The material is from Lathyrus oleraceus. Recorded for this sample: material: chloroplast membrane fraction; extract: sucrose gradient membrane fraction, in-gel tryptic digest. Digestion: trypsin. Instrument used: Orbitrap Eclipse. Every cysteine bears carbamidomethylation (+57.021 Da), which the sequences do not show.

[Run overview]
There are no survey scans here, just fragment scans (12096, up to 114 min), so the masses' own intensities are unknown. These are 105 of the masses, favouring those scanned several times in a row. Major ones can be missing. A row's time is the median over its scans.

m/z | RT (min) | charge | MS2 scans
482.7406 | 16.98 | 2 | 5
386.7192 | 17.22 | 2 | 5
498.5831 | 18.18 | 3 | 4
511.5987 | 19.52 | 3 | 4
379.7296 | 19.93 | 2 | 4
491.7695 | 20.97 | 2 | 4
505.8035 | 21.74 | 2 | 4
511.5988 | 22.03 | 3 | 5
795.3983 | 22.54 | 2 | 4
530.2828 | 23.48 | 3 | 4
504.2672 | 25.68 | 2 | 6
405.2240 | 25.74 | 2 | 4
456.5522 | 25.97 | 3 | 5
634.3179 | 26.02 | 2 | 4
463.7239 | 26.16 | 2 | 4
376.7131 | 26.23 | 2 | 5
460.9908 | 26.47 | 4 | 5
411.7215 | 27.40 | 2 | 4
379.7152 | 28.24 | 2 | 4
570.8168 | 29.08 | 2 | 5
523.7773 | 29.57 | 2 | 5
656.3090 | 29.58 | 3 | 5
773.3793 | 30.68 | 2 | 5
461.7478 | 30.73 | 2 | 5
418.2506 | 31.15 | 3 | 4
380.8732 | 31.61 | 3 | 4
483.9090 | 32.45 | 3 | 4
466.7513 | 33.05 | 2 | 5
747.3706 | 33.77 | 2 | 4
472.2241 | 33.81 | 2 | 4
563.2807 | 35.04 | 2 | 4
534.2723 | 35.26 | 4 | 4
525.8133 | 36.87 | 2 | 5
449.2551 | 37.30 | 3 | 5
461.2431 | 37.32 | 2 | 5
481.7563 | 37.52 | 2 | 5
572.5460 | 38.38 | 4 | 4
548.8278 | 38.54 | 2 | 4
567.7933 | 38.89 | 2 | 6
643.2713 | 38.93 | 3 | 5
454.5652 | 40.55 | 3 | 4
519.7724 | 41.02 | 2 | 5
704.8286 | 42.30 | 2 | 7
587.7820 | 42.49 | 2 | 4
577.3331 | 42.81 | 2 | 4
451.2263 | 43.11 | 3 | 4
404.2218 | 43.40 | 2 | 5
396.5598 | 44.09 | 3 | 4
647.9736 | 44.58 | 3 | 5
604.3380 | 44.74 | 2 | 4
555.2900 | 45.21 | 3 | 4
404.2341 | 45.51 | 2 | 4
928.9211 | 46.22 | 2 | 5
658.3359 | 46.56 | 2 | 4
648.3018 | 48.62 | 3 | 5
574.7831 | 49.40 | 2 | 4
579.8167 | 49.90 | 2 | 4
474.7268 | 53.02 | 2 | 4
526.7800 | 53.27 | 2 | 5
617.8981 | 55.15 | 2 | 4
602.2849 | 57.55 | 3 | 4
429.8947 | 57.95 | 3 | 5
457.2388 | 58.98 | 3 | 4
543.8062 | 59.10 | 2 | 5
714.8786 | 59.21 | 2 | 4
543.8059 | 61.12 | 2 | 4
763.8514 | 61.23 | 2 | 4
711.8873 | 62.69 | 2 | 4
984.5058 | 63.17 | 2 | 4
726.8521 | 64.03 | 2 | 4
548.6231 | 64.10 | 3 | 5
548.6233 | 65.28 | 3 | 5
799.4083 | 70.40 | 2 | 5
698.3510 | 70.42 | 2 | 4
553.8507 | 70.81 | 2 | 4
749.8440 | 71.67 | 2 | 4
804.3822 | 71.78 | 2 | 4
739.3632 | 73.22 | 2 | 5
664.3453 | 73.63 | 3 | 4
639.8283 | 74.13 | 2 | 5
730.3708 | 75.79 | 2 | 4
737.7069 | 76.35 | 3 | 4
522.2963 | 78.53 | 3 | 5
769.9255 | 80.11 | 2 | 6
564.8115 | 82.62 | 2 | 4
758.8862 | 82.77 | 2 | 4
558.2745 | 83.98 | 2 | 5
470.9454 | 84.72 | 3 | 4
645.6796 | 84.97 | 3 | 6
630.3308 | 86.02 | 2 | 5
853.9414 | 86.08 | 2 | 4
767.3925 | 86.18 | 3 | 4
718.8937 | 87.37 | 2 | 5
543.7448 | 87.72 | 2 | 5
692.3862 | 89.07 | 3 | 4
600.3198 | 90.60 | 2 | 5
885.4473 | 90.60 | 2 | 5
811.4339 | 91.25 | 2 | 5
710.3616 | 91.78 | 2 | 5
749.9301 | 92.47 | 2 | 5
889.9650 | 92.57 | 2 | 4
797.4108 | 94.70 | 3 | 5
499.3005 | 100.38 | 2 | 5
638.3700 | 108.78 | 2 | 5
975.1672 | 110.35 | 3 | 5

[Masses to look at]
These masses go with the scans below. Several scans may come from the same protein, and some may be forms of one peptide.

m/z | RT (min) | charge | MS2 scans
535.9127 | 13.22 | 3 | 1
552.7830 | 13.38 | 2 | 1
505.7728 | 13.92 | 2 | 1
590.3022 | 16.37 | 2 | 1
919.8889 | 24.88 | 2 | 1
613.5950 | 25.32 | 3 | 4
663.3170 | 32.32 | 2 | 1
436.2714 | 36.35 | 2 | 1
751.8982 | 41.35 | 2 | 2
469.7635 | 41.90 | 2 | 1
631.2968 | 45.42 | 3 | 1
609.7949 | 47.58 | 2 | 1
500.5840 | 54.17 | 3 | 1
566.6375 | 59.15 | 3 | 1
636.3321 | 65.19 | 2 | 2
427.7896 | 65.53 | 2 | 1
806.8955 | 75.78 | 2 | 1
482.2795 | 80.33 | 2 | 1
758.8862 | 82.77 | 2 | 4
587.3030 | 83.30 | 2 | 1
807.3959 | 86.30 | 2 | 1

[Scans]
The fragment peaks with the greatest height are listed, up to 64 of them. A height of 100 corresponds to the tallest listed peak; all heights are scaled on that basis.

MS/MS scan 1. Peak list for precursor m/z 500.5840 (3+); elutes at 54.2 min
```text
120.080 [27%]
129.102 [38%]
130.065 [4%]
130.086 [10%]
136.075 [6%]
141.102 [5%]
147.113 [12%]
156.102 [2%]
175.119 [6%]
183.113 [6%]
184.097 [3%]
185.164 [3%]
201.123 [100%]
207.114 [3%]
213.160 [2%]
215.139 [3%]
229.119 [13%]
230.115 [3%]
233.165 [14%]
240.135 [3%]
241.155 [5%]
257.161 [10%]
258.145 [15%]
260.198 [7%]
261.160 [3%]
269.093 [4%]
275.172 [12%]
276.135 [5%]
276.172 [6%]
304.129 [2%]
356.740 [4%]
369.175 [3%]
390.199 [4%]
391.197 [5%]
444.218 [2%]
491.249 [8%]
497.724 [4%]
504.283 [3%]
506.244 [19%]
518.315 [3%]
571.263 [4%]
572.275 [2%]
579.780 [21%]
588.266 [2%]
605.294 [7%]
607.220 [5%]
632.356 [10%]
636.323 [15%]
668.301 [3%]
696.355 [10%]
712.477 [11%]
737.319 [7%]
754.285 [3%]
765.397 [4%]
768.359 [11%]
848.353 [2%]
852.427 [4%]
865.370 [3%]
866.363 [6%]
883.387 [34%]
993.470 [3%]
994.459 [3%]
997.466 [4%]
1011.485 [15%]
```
Proposed sequence: DLLFKDYNTDQK, probability 99%
Source protein: Mitochondrial porin (KIW84_011940, A0A9D5BGC6)
Ions assigned:
120.080	immonium F
129.102	y1-H2O
130.086	y1-NH3
136.075	immonium Y
147.113	y1
201.123	a2
229.119	b2
233.165	int LF-CO
257.161	y2-H2O
258.145	y2-NH3
261.160	int LF
275.172	y2
276.172	int FK
390.199	y3
391.197	int FKD
491.249	y4
497.724	y8-NH3^2
504.283	int LFKD
506.244	y8^2
571.263	y9-NH3^2
579.780	y9^2
588.266	y5-NH3
605.294	y5
636.323	y10^2
768.359	y6
865.370	y7-H2O
866.363	y7-NH3
883.387	y7
993.470	y8-H2O
994.459	y8-NH3
1011.485	y8

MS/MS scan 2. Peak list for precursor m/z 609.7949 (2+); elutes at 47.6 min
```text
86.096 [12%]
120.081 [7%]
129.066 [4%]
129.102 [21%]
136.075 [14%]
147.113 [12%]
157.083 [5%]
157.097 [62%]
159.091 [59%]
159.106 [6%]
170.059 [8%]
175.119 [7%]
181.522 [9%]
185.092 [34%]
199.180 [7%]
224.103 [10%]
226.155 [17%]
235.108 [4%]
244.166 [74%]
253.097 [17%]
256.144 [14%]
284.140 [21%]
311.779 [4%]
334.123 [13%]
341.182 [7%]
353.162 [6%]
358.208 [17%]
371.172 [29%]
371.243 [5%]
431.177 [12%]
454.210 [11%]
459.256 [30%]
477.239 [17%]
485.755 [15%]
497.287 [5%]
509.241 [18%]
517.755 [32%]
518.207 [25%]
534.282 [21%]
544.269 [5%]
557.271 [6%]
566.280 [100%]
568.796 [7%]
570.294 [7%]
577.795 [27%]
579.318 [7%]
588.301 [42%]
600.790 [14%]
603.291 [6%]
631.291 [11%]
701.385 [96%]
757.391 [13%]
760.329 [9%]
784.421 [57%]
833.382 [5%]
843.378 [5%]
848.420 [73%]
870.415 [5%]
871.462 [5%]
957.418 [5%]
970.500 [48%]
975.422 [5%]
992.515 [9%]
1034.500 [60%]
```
Proposed sequence: SPWM(+15.99)IETNPK, probability 99%
Source protein: Saccharopine dehydrogenase NADP binding domain-containing protein (KIW84_074118, A0A9D4VRV3)
Ions assigned:
86.096	immonium L/I
129.102	y1-H2O
147.113	y1
157.097	a2
159.091	immonium W
185.092	b2
226.155	y2-H2O
244.166	y2
256.144	int PW-CO
284.140	int PW
334.123	int WM(+15.99)
341.182	y3-NH3
353.162	b3-H2O
358.208	y3
371.172	b3
431.177	int PWM(+15.99)
454.210	b4-CH4SO
459.256	y4
485.755	y8-CH4SO^2
509.241	y8-NH3^2
517.755	y8^2
518.207	b4
534.282	y9-CH4SO^2
557.271	y9-H2O^2
566.280	y9^2
570.294	y5-H2O
577.795	precursor-CH4SO^2
588.301	y5
600.790	precursor-H2O^2
631.291	b5
701.385	y6
760.329	b6
784.421	y7-CH4SO
843.378	b7-H2O
848.420	y7
957.418	b8-H2O
970.500	y8-CH4SO
975.422	b8
1034.500	y8

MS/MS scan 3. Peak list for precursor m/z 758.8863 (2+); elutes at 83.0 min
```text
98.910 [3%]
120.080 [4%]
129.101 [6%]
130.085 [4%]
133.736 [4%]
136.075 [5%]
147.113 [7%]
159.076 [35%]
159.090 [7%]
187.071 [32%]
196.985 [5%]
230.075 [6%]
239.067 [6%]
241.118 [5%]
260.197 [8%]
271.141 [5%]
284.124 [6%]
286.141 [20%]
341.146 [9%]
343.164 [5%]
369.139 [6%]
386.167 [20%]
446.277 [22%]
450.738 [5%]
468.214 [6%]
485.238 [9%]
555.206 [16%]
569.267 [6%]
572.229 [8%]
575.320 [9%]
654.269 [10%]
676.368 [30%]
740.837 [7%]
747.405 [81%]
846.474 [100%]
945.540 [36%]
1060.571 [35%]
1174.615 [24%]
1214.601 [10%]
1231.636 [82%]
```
Proposed sequence: DAVGNDVVATEWLK, probability 99%
Source protein: Cytochrome b6-f complex iron-sulfur subunit, chloroplastic (petC, P26291)
Ions assigned:
129.101	y1-H2O
130.085	y1-NH3
147.113	y1
159.076	a2
159.090	immonium W
187.071	b2
230.075	int ND
260.197	y2
271.141	int VGN
286.141	b3
343.164	b4
386.167	int VGND
446.277	y3
555.206	b6-NH3
572.229	b6
575.320	y4
654.269	b7-NH3
676.368	y5
747.405	y6
846.474	y7
945.540	y8
1060.571	y9
1174.615	y10
1214.601	y11-NH3
1231.636	y11

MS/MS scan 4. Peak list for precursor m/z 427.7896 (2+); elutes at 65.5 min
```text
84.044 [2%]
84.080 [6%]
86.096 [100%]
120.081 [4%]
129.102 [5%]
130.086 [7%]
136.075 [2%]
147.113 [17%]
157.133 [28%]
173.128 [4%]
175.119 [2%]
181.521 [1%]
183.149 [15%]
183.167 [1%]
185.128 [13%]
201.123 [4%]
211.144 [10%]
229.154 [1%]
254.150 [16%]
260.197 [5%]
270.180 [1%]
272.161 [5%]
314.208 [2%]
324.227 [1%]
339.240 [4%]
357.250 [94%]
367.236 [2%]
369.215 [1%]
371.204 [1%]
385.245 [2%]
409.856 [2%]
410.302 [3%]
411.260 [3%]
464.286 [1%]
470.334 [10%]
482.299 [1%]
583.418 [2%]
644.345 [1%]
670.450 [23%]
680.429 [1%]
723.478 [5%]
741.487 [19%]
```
Proposed sequence: IASLIPIK, probability 99%
Source protein: Plastid-lipid-associated protein 4 (KIW84_015813, A0A9D5BRU3)
Ions assigned:
84.080	immonium K-NH3
86.096	immonium L/I
129.102	y1-H2O
130.086	y1-NH3
147.113	y1
157.133	a2
173.128	int SL-CO
183.149	int IP-CO
185.128	b2
201.123	int SL
211.144	int IP
254.150	b3-H2O
260.197	y2
272.161	b3
314.208	int SLI
324.227	int LIP
339.240	y3-H2O
357.250	y3
367.236	b4-H2O
385.245	b4
411.260	int SLIP
470.334	y4
583.418	y5
670.450	y6
723.478	y7-H2O
741.487	y7

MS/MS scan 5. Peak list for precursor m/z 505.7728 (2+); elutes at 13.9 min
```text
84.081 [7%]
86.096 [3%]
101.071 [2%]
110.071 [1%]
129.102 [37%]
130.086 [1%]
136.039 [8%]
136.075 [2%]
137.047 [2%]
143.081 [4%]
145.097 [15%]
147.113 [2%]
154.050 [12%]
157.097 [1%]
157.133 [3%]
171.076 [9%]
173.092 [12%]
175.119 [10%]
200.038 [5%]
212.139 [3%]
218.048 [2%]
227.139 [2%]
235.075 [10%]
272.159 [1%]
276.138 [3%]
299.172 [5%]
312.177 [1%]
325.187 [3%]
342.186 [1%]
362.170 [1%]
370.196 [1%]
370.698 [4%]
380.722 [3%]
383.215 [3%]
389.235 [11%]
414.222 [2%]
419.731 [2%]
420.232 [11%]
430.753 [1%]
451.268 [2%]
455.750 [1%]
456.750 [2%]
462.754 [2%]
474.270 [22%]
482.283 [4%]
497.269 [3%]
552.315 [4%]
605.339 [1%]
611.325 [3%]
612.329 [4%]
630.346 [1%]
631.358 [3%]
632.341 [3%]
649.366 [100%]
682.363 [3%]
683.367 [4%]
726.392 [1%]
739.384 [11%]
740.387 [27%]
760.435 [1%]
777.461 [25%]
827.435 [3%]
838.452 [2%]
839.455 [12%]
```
Proposed sequence: TAVGAEVAHR, probability 99%
Source protein: Mitochondrial porin (KIW84_011940, A0A9D5BGC6)
Ions assigned:
110.071	immonium H
145.097	a2
173.092	b2
175.119	y1
272.159	b3
312.177	y2
370.196	y7^2
383.215	y3
419.731	y8^2
482.283	y4
611.325	y5
682.363	y6
739.384	y7
838.452	y8

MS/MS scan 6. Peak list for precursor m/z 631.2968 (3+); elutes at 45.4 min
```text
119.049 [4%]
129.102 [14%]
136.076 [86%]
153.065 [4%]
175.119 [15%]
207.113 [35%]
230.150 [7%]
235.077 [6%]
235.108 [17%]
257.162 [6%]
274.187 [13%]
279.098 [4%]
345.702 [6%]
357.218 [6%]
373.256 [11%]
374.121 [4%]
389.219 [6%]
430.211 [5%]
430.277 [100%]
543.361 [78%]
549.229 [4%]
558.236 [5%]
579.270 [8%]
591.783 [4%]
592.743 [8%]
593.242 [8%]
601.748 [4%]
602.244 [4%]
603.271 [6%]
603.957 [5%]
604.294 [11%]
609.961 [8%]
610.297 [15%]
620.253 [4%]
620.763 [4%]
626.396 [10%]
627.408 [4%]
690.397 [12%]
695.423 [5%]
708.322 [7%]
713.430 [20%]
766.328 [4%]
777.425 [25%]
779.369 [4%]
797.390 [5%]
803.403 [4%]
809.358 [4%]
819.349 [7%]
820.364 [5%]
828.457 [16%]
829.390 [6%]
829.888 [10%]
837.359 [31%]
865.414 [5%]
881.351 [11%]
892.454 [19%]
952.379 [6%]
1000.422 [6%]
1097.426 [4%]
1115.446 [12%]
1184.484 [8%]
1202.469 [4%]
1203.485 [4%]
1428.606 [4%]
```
Proposed sequence: YATKDEEYDSM(+15.99)LGVVR, probability 99%
Source protein: Gamma carbonic anhydrase 2 (KIW84_050530, A0A9D4WJY9)
Ions assigned:
136.076	immonium Y
175.119	y1
207.113	a2
230.150	int TK
235.077	int SM(+15.99)
235.108	b2
257.162	y2-NH3
274.187	y2
279.098	int YD
345.702	y6^2
357.218	y7-CH4SO^2
373.256	y3
374.121	int DEE
389.219	y7^2
430.277	y4
543.361	y5
549.229	b9-H2O^2
558.236	b9^2
579.270	b5
592.743	b10-H2O^2
593.242	b10-H2O^2 M+1
601.748	b10^2
602.244	b10^2 M+1
609.961	precursor-CH4SO^3
610.297	precursor-CH4SO^3 M+1
626.396	y6-CH4SO
690.397	y6
708.322	b6
713.430	y7-CH4SO
777.425	y7
797.390	y14-CH4SO^2
819.349	b7-H2O
828.457	y8-CH4SO
829.390	y14^2
829.888	y14^2 M+1
837.359	b7
892.454	y8
1000.422	b8
1097.426	b9-H2O
1115.446	b9
1184.484	b10-H2O
1202.469	b10

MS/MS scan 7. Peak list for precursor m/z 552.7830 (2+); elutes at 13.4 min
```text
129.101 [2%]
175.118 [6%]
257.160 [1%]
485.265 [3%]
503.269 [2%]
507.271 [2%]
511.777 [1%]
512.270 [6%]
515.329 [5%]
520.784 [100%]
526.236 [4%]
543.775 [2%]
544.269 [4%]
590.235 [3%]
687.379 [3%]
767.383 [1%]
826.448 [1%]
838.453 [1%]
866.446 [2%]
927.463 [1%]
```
Proposed sequence: NM(+15.99)RGDQLVR, probability 90%
Source protein: Chaperone protein dnaJ A6 (KIW84_052724, A0A9D4WQT0)
Ions assigned:
175.118	y1
257.160	y2-NH3
515.329	y4
520.784	precursor-CH4SO^2
526.236	b5-CH4SO
543.775	precursor-H2O^2
544.269	precursor-NH3^2
590.235	b5
687.379	y6
767.383	b7-CH4SO
826.448	y7-NH3
866.446	b8-CH4SO

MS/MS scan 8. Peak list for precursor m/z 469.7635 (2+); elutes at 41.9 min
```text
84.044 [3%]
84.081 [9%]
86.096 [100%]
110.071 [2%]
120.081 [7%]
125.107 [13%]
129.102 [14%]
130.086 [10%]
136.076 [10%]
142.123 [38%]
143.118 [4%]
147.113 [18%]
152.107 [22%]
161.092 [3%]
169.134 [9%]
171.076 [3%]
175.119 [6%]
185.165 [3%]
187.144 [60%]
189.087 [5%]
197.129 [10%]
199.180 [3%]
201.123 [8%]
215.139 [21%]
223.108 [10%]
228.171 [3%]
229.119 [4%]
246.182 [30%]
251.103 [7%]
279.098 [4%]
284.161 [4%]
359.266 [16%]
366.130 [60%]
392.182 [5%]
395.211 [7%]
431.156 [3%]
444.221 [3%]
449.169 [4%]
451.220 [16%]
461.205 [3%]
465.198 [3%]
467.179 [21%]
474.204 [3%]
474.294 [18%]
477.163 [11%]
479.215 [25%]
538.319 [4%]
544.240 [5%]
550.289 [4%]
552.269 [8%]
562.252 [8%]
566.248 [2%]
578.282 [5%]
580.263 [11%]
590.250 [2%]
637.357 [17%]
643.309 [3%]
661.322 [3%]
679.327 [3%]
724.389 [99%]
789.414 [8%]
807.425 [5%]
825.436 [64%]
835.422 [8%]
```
Proposed sequence: LTSYDIVK, probability 99%
Source protein: Uncharacterized protein (KIW84_034204, A0A9D4Y2V5)
Ions assigned:
84.081	immonium K-NH3
86.096	immonium L/I
129.102	y1-H2O
130.086	y1-NH3
136.076	immonium Y
147.113	y1
161.092	int TS-CO
171.076	int TS-H2O
187.144	a2
189.087	int TS
197.129	b2-H2O
201.123	int DI-CO
215.139	b2
223.108	int SY-CO
228.171	y2-H2O
229.119	int DI
246.182	y2
251.103	int SY
279.098	int YD
284.161	b3-H2O
359.266	y3
366.130	int SYD
392.182	int YDI
467.179	int TSYD
474.294	y4
479.215	int SYDI
552.269	a5
562.252	b5-H2O
580.263	b5
637.357	y5
724.389	y6
807.425	y7-H2O
825.436	y7

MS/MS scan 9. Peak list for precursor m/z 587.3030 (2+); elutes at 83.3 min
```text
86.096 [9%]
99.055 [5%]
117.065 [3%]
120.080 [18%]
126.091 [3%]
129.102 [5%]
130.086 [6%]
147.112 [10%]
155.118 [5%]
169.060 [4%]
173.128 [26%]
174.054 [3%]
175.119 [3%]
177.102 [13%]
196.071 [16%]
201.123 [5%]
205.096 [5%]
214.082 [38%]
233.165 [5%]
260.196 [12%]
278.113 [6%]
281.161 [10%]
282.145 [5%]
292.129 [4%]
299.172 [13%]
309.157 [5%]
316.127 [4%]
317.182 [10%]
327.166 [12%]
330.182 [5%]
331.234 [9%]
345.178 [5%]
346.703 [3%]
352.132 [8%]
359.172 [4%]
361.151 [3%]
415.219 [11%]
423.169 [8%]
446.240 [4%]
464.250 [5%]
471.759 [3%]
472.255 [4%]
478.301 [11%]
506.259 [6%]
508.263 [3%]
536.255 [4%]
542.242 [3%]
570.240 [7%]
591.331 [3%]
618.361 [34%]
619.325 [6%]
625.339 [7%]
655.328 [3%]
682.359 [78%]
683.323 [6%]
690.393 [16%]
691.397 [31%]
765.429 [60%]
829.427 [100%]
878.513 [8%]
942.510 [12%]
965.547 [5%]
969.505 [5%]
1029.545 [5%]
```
Proposed sequence: GSSLFGM(+15.99)FALK, probability 99%
Source protein: Structural constituent of ribosome (KIW84_055865, A0A9D4WYY3)
Ions assigned:
86.096	immonium L/I
117.065	a2
120.080	immonium F
129.102	y1-H2O
130.086	y1-NH3
147.112	y1
173.128	int SL-CO
177.102	int FG-CO
201.123	int SL
205.096	int FG
214.082	b3-H2O
260.196	y2
317.182	a4
327.166	b4-H2O
331.234	y3
345.178	b4
352.132	int FGM(+15.99)
415.219	y7^2
423.169	int GM(+15.99)FA
471.759	y8^2
478.301	y4
618.361	y6-CH4SO
625.339	y5
682.359	y6
765.429	y7-CH4SO
829.427	y7
878.513	y8-CH4SO
942.510	y8
965.547	y9-CH4SO
1029.545	y9

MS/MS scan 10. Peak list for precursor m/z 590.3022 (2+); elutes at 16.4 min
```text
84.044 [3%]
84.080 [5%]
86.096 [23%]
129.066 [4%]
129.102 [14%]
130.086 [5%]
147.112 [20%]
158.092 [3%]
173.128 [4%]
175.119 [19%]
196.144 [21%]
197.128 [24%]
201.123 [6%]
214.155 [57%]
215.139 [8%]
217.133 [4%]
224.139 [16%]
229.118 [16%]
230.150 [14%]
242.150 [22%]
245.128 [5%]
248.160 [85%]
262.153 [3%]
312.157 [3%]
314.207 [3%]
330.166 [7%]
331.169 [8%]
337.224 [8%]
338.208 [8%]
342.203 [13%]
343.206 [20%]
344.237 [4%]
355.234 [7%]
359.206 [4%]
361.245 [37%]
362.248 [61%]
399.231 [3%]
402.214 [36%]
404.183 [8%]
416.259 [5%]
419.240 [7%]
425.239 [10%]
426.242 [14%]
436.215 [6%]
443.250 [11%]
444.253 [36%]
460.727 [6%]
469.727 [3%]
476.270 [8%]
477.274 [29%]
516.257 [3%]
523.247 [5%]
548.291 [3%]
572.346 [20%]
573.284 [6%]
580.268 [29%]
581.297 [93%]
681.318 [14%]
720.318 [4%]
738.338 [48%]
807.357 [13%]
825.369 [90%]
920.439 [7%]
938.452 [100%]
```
Proposed sequence: QILSGTGSSSSR, probability 99%
Source protein: Pentatricopeptide repeat-containing protein (KIW84_041768, A0A9D5APR3)
Ions assigned:
84.044	immonium Q-NH3
86.096	immonium L/I
158.092	y1-NH3
173.128	int LS-CO
175.119	y1
201.123	int LS
214.155	a2
224.139	b2-H2O
242.150	b2
245.128	y2-NH3
262.153	y2
314.207	int ILS
331.169	y3-H2O
337.224	b3-H2O
338.208	b3-NH3
355.234	b3
404.183	y9-H2O^2
425.239	b4-NH3
436.215	y4
460.727	y10-H2O^2
469.727	y10^2
523.247	y5
580.268	y6
581.297	precursor-H2O^2
681.318	y7
738.338	y8
807.357	y9-H2O
825.369	y9
920.439	y10-H2O
938.452	y10

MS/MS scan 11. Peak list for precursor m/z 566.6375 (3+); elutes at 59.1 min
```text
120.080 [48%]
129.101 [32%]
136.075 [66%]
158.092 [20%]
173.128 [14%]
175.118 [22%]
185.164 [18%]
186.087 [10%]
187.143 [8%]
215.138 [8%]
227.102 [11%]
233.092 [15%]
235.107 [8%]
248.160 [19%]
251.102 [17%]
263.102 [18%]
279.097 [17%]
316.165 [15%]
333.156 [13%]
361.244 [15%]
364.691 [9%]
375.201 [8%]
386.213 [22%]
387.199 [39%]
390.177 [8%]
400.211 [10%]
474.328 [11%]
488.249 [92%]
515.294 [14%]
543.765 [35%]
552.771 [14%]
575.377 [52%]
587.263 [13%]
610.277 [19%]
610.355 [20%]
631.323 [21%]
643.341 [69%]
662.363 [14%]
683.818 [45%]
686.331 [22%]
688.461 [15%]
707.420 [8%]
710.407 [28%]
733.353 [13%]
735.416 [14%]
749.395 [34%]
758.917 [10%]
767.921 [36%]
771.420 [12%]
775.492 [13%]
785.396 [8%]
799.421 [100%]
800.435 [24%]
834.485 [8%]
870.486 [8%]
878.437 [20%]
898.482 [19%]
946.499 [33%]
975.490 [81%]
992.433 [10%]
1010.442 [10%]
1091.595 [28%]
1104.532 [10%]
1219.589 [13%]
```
Proposed sequence: YDSIKGDGSSITLLTK, probability 99%
Source protein: Uncharacterized protein (KIW84_057316, A0A9D5ANP0)
Ions assigned:
129.101	y1-H2O
136.075	immonium Y
248.160	y2
251.102	a2
279.097	b2
361.244	y3
474.328	y4
575.377	y5
688.461	y6
710.407	y14^2
758.917	y15-H2O^2
767.921	y15^2
775.492	y7
992.433	b10-H2O
1010.442	b10
1091.595	y11
Further peaks fit a co-eluting peptide: LVM(+15.99)RDPAVFDEPESFKPDR, 4+, precursor 566.78. Ions: y1 175.118, y3 387.199, y4 515.294, b5 631.323, y5 662.363, y6 749.395, y7 878.437, b8 898.482, y8 975.490, y9 1104.532

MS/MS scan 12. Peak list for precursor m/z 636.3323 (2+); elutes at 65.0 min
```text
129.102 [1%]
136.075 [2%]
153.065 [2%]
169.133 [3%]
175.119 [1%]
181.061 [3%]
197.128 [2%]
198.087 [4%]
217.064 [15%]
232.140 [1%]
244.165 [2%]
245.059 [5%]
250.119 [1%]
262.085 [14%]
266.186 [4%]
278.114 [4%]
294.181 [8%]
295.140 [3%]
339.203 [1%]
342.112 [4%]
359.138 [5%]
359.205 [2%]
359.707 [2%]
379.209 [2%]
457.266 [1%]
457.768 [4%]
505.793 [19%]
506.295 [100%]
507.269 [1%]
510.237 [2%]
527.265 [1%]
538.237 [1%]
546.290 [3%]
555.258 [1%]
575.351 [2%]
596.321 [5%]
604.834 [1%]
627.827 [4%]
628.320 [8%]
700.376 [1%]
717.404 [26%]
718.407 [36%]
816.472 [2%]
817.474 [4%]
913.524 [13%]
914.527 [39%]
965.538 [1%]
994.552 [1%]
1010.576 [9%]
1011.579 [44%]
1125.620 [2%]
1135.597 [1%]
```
Proposed sequence: M(+15.99)NPPVPLQFGR, probability 99%
Source protein: Uncharacterized protein (KIW84_057316, A0A9D5ANP0)
Ions assigned:
175.119	y1
198.087	b2-CH4SO
232.140	y2
245.059	b2-NH3
262.085	b2
294.181	int PPV
295.140	b3-CH4SO
339.203	int PLQ
342.112	b3-NH3
359.138	b3
359.205	y6^2
379.209	y3
457.266	y8^2
505.793	y9^2
507.269	y4
527.265	a5
538.237	b5-NH3
555.258	b5
700.376	y6-NH3
717.404	y6
816.472	y7
913.524	y8
1010.576	y9

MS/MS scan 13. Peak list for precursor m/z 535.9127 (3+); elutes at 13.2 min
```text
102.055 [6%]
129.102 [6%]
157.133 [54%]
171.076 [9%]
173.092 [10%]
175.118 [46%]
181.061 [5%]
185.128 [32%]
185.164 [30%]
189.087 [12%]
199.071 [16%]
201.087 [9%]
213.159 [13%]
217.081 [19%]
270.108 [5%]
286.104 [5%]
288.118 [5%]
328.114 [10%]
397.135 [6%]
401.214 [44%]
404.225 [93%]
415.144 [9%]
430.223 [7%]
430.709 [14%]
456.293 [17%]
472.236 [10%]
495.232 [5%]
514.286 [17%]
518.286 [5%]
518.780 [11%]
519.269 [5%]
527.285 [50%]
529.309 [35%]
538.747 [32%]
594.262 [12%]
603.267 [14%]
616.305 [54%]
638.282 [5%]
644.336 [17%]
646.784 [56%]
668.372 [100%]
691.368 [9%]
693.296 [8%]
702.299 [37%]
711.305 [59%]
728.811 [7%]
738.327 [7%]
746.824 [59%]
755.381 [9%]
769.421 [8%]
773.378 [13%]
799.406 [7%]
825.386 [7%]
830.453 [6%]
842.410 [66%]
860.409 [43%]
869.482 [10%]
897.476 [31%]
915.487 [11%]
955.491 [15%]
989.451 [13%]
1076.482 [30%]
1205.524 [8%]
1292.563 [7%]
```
Proposed sequence: LAESESESEDKPER, probability 99%
Source protein: Saccharopine dehydrogenase NADP binding domain-containing protein (KIW84_074118, A0A9D4VRV3)
Ions assigned:
102.055	immonium E
157.133	a2
173.092	int AE-CO
175.118	y1
185.128	b2
189.087	int ES-CO
199.071	int ES-H2O
201.087	int AE
217.081	int ES
270.108	int AES-H2O
288.118	int AES
401.214	y3
430.709	y7^2
495.232	y8^2
529.309	y4
538.747	y9^2
594.262	b11-H2O^2
603.267	b11^2
644.336	y5
646.784	y11^2
702.299	y12-H2O^2
711.305	y12^2
746.824	y13^2
773.378	y6
860.409	y7
989.451	y8
1076.482	y9
1205.524	b11
1292.563	y11
Further peaks fit a co-eluting peptide: VLSRPDTQR, 2+, precursor 536.30. Ions: b2 213.159, y3 404.225, b4 456.293, y5 616.305, b6 668.372, b7 769.421, b8 897.476

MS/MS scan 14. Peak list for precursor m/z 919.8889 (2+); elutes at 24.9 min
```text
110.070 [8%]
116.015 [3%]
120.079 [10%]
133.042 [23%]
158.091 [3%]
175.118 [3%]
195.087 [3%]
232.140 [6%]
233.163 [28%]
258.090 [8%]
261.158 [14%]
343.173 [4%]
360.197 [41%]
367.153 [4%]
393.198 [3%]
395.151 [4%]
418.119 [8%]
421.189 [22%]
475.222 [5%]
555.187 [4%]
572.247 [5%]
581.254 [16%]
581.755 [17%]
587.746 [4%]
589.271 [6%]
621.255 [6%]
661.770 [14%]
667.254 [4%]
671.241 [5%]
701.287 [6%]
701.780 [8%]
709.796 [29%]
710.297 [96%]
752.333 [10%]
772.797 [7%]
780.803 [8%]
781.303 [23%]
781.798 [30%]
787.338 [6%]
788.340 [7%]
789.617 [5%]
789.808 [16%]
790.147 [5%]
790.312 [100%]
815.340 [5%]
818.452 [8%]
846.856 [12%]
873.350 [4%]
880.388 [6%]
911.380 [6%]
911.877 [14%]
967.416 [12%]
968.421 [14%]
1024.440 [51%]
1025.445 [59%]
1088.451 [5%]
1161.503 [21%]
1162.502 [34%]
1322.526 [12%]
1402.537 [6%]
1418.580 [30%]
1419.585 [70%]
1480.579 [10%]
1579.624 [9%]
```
Proposed sequence: FICPCHGSQYNDQGR, probability 99%
Source protein: Cytochrome b6-f complex iron-sulfur subunit, chloroplastic (petC, P26291)
Ions assigned:
110.070	immonium H
120.079	immonium F
133.042	immonium C(cam)
158.091	y1-NH3
175.118	y1
232.140	y2
233.163	a2
261.158	b2
343.173	y3-NH3
360.197	y3
393.198	a3
395.151	int PCH
418.119	int CPC
421.189	b3
475.222	y4
572.247	y5-NH3
581.254	y10^2
581.755	y10^2 M+1
589.271	y5
701.287	y12-NH3^2
709.796	y12^2
752.333	y6
780.803	y13-H2O^2
781.303	y13-NH3^2
781.798	y13-NH3^2 M+1
787.338	a6
789.808	y13^2
815.340	b6
880.388	y7
911.380	precursor-NH3^2
967.416	y8
968.421	y8 M+1
1024.440	y9
1025.445	y9 M+1
1161.503	y10
1418.580	y12

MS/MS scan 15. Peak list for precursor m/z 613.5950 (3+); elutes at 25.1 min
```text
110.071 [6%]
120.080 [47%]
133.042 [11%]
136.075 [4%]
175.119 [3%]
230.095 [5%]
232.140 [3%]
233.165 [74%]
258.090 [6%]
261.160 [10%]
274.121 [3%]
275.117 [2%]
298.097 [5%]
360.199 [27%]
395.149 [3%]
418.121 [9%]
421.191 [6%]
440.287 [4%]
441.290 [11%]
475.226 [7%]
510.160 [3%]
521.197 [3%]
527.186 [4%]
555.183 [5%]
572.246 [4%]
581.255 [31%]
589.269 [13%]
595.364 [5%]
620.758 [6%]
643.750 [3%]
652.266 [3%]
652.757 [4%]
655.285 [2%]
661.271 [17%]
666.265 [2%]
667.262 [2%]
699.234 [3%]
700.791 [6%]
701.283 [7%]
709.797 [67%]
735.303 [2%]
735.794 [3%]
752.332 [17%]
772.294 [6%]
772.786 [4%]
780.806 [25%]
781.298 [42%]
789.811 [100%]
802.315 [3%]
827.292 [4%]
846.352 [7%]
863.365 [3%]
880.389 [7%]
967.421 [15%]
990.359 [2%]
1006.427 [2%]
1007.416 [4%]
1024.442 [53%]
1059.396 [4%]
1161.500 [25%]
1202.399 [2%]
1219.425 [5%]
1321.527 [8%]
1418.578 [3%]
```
Same neutral mass as scan 14, in a different charge state and at about the same time. The peaks in common include scan 14's y7, y8, y9, y10, y10^2, y12, y12^2 and y13^2.
Proposed sequence: FICPCHGSQYNDQGR, probability 99%
Source protein: Cytochrome b6-f complex iron-sulfur subunit, chloroplastic (petC, P26291)
Ions assigned:
110.071	immonium H
120.080	immonium F
133.042	immonium C(cam)
136.075	immonium Y
175.119	y1
230.095	int CP-CO
232.140	y2
233.165	a2
258.090	int CP
261.160	b2
274.121	int IC
298.097	int CH
360.199	y3
395.149	int PCH
418.121	int CPC
421.191	b3
475.226	y4
521.197	int QYND
555.183	int CPCH
572.246	y5-NH3
581.255	y10^2
589.269	y5
652.266	y11-H2O^2
652.757	y11-NH3^2
661.271	y11^2
667.262	int PCHGSQ
700.791	y12-H2O^2
701.283	y12-NH3^2
709.797	y12^2
735.303	y6-NH3
752.332	y6
780.806	y13-H2O^2
781.298	y13-NH3^2
789.811	y13^2
846.352	y14^2
863.365	y7-NH3
880.389	y7
967.421	y8
1006.427	y9-H2O
1007.416	y9-NH3
1024.442	y9
1161.500	y10
1321.527	y11
1418.578	y12

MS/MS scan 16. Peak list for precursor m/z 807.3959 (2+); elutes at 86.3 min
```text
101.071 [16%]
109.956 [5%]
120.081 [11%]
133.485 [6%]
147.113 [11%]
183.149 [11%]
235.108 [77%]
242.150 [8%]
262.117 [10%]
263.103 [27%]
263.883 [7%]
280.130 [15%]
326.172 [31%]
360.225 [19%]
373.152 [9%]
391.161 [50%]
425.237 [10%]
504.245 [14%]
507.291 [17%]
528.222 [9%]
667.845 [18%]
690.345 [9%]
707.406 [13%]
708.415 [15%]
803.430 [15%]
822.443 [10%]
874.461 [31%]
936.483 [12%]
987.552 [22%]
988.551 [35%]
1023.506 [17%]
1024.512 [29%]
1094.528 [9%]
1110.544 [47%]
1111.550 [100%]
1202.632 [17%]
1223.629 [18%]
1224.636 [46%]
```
Proposed sequence: DFQLSSNDSLFNVK, probability 99%
Source protein: Uncharacterized protein (KIW84_057316, A0A9D5ANP0)
Ions assigned:
101.071	immonium Q
120.081	immonium F
147.113	y1
235.108	a2
242.150	int QL
262.117	int FN
263.103	b2
360.225	y3
373.152	b3-H2O
391.161	b3
504.245	b4
507.291	y4
707.406	y6
822.443	y7
936.483	y8
1023.506	y9
1110.544	y10
1223.629	y11
Further peaks fit a co-eluting peptide: DSPLDVIAINDTGGVK, 2+, precursor 807.42. Ions: y7 690.345, y8 803.430, y9 874.461, y10 987.552

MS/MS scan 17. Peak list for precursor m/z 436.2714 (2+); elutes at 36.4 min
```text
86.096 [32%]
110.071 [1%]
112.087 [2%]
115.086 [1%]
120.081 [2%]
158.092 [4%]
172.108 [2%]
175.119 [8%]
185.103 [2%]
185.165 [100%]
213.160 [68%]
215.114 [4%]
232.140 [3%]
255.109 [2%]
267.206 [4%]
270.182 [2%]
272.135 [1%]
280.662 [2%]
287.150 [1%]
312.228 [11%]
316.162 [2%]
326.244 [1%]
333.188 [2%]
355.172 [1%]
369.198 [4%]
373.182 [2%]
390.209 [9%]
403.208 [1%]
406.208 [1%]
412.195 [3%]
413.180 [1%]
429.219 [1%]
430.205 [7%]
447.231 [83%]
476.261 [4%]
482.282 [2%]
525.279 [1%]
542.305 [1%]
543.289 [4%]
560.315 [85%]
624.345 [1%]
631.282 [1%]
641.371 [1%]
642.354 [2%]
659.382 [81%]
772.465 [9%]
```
Proposed sequence: VLVLGGTGR, probability 99%
Source protein: Saccharopine dehydrogenase NADP binding domain-containing protein (KIW84_074118, A0A9D4VRV3)
Ions assigned:
86.096	immonium L/I
112.087	immonium R-NH3
158.092	y1-NH3
175.119	y1
185.165	a2
213.160	b2
215.114	y2-NH3
232.140	y2
270.182	int VLG
280.662	y6^2
312.228	b3
316.162	y3-NH3
326.244	int LVL
333.188	y3
373.182	y4-NH3
390.209	y4
429.219	y5-H2O
430.205	y5-NH3
447.231	y5
542.305	y6-H2O
543.289	y6-NH3
560.315	y6
641.371	y7-H2O
642.354	y7-NH3
659.382	y7
772.465	y8

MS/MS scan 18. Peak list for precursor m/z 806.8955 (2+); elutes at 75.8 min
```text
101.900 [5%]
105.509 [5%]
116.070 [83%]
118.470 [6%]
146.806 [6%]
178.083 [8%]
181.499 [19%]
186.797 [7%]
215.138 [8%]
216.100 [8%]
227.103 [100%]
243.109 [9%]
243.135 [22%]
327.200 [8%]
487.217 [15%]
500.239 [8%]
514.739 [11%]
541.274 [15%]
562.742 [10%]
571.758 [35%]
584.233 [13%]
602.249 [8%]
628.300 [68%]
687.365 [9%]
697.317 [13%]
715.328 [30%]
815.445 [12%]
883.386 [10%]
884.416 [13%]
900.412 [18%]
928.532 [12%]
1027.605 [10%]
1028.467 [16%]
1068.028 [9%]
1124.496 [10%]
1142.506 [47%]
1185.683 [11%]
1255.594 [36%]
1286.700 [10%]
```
Proposed sequence: VGSQDDLGQQNLLEP, probability 99%
Source protein: K(+) efflux antiporter 3 (KIW84_072687, A0A9D4VLY1)
Ions assigned:
116.070	y1
215.138	int LE-CO
216.100	int SQ
227.103	y2-H2O
243.109	int QN
243.135	int LE
487.217	b5
584.233	b6-H2O
602.249	b6
697.317	b7-H2O
715.328	b7
883.386	b9-NH3
900.412	b9
1028.467	b10
1124.496	b11-H2O
1142.506	b11
1255.594	b12

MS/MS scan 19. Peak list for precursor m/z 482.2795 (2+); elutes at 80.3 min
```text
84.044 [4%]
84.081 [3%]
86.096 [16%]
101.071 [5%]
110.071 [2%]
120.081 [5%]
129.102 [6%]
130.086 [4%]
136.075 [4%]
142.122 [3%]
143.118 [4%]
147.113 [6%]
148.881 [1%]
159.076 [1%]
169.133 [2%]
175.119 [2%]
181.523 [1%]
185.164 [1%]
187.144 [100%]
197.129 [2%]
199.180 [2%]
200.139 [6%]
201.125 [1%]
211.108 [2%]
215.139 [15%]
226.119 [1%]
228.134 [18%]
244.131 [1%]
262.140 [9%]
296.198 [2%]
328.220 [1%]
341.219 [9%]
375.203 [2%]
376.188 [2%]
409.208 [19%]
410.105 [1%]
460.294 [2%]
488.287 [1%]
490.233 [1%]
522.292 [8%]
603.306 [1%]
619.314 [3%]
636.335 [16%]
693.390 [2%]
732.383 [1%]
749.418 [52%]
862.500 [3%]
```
Proposed sequence: TLLNIFDK, probability 99%
Source protein: Gamma carbonic anhydrase 2 (KIW84_050530, A0A9D4WJY9)
Ions assigned:
84.081	immonium K-NH3
86.096	immonium L/I
120.081	immonium F
129.102	y1-H2O
130.086	y1-NH3
147.113	y1
187.144	a2
197.129	b2-H2O
200.139	int LN-CO
215.139	b2
228.134	int LN
244.131	y2-H2O
262.140	y2
328.220	b3
341.219	int LLN
375.203	int NIF
376.188	int IFD
409.208	y3
488.287	int LNIF
490.233	int NIFD
522.292	y4
619.314	y5-NH3
636.335	y5
749.418	y6
862.500	y7

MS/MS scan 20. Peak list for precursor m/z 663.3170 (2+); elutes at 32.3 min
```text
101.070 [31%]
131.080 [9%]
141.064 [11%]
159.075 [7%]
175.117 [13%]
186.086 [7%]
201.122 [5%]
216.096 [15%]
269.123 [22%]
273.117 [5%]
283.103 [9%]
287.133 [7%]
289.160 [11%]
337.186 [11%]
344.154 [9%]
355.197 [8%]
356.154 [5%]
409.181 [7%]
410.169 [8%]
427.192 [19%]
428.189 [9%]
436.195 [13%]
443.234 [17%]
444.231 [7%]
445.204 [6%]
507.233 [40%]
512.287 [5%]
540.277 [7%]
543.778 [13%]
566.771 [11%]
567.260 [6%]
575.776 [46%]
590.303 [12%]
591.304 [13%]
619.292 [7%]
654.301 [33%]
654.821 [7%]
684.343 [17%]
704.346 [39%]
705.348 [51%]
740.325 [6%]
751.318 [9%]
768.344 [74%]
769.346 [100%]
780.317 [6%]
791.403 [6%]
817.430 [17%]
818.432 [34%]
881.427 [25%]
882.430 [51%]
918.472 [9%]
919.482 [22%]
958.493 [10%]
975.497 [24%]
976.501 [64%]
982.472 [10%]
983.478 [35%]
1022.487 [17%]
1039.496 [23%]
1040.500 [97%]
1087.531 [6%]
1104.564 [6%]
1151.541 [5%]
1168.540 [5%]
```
Proposed sequence: ASQGTINFAM(+15.99)NR, probability 99%
Source protein: Saccharopine dehydrogenase NADP binding domain-containing protein (KIW84_074118, A0A9D4VRV3)
Ions assigned:
101.070	immonium Q
131.080	a2
141.064	b2-H2O
159.075	b2
175.117	y1
269.123	b3-H2O
273.117	int SQG
287.133	b3
289.160	y2
344.154	b4
427.192	b5-H2O
436.195	y3
443.234	y4-CH4SO
445.204	b5
507.233	y4
540.277	b6-H2O
590.303	y5-CH4SO
654.301	y5
704.346	y6-CH4SO
751.318	y6-NH3
768.344	y6
817.430	y7-CH4SO
881.427	y7
918.472	y8-CH4SO
975.497	y9-CH4SO
982.472	y8
1039.496	y9

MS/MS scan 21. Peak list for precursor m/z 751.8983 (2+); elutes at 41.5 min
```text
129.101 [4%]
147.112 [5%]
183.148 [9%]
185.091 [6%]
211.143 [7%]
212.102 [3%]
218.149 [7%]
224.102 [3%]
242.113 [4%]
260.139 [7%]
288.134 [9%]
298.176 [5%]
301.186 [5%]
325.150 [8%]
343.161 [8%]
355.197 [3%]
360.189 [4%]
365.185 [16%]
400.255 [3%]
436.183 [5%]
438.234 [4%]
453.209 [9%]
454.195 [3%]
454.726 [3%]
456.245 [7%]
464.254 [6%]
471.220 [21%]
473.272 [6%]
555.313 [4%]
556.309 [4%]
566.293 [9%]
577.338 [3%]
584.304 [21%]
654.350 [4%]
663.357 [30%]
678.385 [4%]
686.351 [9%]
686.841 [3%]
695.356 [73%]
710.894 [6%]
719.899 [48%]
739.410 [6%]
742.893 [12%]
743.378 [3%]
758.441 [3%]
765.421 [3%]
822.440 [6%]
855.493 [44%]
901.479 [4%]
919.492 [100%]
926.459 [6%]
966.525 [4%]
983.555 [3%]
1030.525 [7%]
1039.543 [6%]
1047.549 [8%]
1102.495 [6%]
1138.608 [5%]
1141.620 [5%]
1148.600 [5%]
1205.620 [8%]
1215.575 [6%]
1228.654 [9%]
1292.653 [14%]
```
Proposed sequence: IPSGTQPGSTLVM(+15.99)AK, probability 99%
Source protein: Chaperone protein dnaJ A6 (KIW84_052724, A0A9D4WQT0)
Ions assigned:
129.101	y1-H2O
147.112	y1
183.148	a2
185.091	int PS
211.143	b2
218.149	y2
224.102	int PSG-H2O
242.113	int PSG
298.176	b3
301.186	y3-CH4SO
343.161	int PSGT
355.197	b4
365.185	y3
400.255	y4-CH4SO
438.234	b5-H2O
456.245	b5
464.254	y4
471.220	int PSGTQ
555.313	int PGSTLV
556.309	a6
566.293	b6-H2O
577.338	y5
584.304	b6
663.357	y14-CH4SO^2
678.385	y6
686.351	y14-H2O^2
686.841	y14-NH3^2
695.356	y14^2
719.899	precursor-CH4SO^2
742.893	precursor-H2O^2
743.378	precursor-NH3^2
758.441	y8-CH4SO
765.421	y7
822.440	y8
855.493	y9-CH4SO
901.479	y9-H2O
919.492	y9
926.459	b10
983.555	y10-CH4SO
1030.525	y10-NH3
1039.543	b11
1047.549	y10
1138.608	b12
1141.620	y12-CH4SO
1148.600	y11
1205.620	y12
1228.654	y13-CH4SO
1292.653	y13

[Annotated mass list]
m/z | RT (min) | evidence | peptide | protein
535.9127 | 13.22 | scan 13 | LAESESESEDKPER | Saccharopine dehydrogenase NADP binding domain-containing protein (A0A9D4VRV3)
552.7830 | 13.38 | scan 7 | NM(+15.99)RGDQLVR | Chaperone protein dnaJ A6 (A0A9D4WQT0)
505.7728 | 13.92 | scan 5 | TAVGAEVAHR | Mitochondrial porin (A0A9D5BGC6)
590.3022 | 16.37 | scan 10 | QILSGTGSSSSR | Pentatricopeptide repeat-containing protein (A0A9D5APR3)
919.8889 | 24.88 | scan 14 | FICPCHGSQYNDQGR | petC
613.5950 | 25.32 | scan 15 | FICPCHGSQYNDQGR | petC
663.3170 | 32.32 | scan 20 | ASQGTINFAM(+15.99)NR | Saccharopine dehydrogenase NADP binding domain-containing protein (A0A9D4VRV3)
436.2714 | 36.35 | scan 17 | VLVLGGTGR | Saccharopine dehydrogenase NADP binding domain-containing protein (A0A9D4VRV3)
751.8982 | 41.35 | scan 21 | IPSGTQPGSTLVM(+15.99)AK | Chaperone protein dnaJ A6 (A0A9D4WQT0)
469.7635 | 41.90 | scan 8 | LTSYDIVK | Uncharacterized protein (A0A9D4Y2V5)
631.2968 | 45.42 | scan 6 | YATKDEEYDSM(+15.99)LGVVR | Gamma carbonic anhydrase 2 (A0A9D4WJY9)
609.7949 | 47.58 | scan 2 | SPWM(+15.99)IETNPK | Saccharopine dehydrogenase NADP binding domain-containing protein (A0A9D4VRV3)
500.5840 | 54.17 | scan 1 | DLLFKDYNTDQK | Mitochondrial porin (A0A9D5BGC6)
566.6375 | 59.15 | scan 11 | YDSIKGDGSSITLLTK | Uncharacterized protein (A0A9D5ANP0)
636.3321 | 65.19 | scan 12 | M(+15.99)NPPVPLQFGR | Uncharacterized protein (A0A9D5ANP0)
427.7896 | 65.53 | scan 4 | IASLIPIK | Plastid-lipid-associated protein 4 (A0A9D5BRU3)
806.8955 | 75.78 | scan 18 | VGSQDDLGQQNLLEP | K(+) efflux antiporter 3 (A0A9D4VLY1)
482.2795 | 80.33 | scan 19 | TLLNIFDK | Gamma carbonic anhydrase 2 (A0A9D4WJY9)
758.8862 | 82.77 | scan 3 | DAVGNDVVATEWLK | petC
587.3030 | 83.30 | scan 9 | GSSLFGM(+15.99)FALK | Structural constituent of ribosome (A0A9D4WYY3)
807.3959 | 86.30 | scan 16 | DFQLSSNDSLFNVK | Uncharacterized protein (A0A9D5ANP0)

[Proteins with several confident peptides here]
- Scans 1 and 5: 2 peptides of Mitochondrial porin (KIW84_011940, A0A9D5BGC6). These scans cover residues 17-28 and 196-205 of its 276 residues.
- Scans 2, 13, 17 and 20: 4 peptides of Saccharopine dehydrogenase NADP binding domain-containing protein (KIW84_074118, A0A9D4VRV3). These scans cover residues 34-42, 178-191 and 426-447 of its 455 residues.
- Scans 3, 14 and 15: 2 peptides of Cytochrome b6-f complex iron-sulfur subunit, chloroplastic (petC, P26291). These scans cover residues 107-120 and 173-187 of its 230 residues.
- Scans 6 and 19: 2 peptides of Gamma carbonic anhydrase 2 (KIW84_050530, A0A9D4WJY9). These scans cover residues 44-51 and 235-250 of its 273 residues.
- Scans 7 and 21: 2 peptides of Chaperone protein dnaJ A6 (KIW84_052724, A0A9D4WQT0). These scans cover residues 463-477 and 487-495 of its 528 residues.
- Scans 11, 12 and 16: 3 peptides of Uncharacterized protein (KIW84_057316, A0A9D5ANP0). These scans cover residues 368-378, 382-395 and 476-491 of its 493 residues.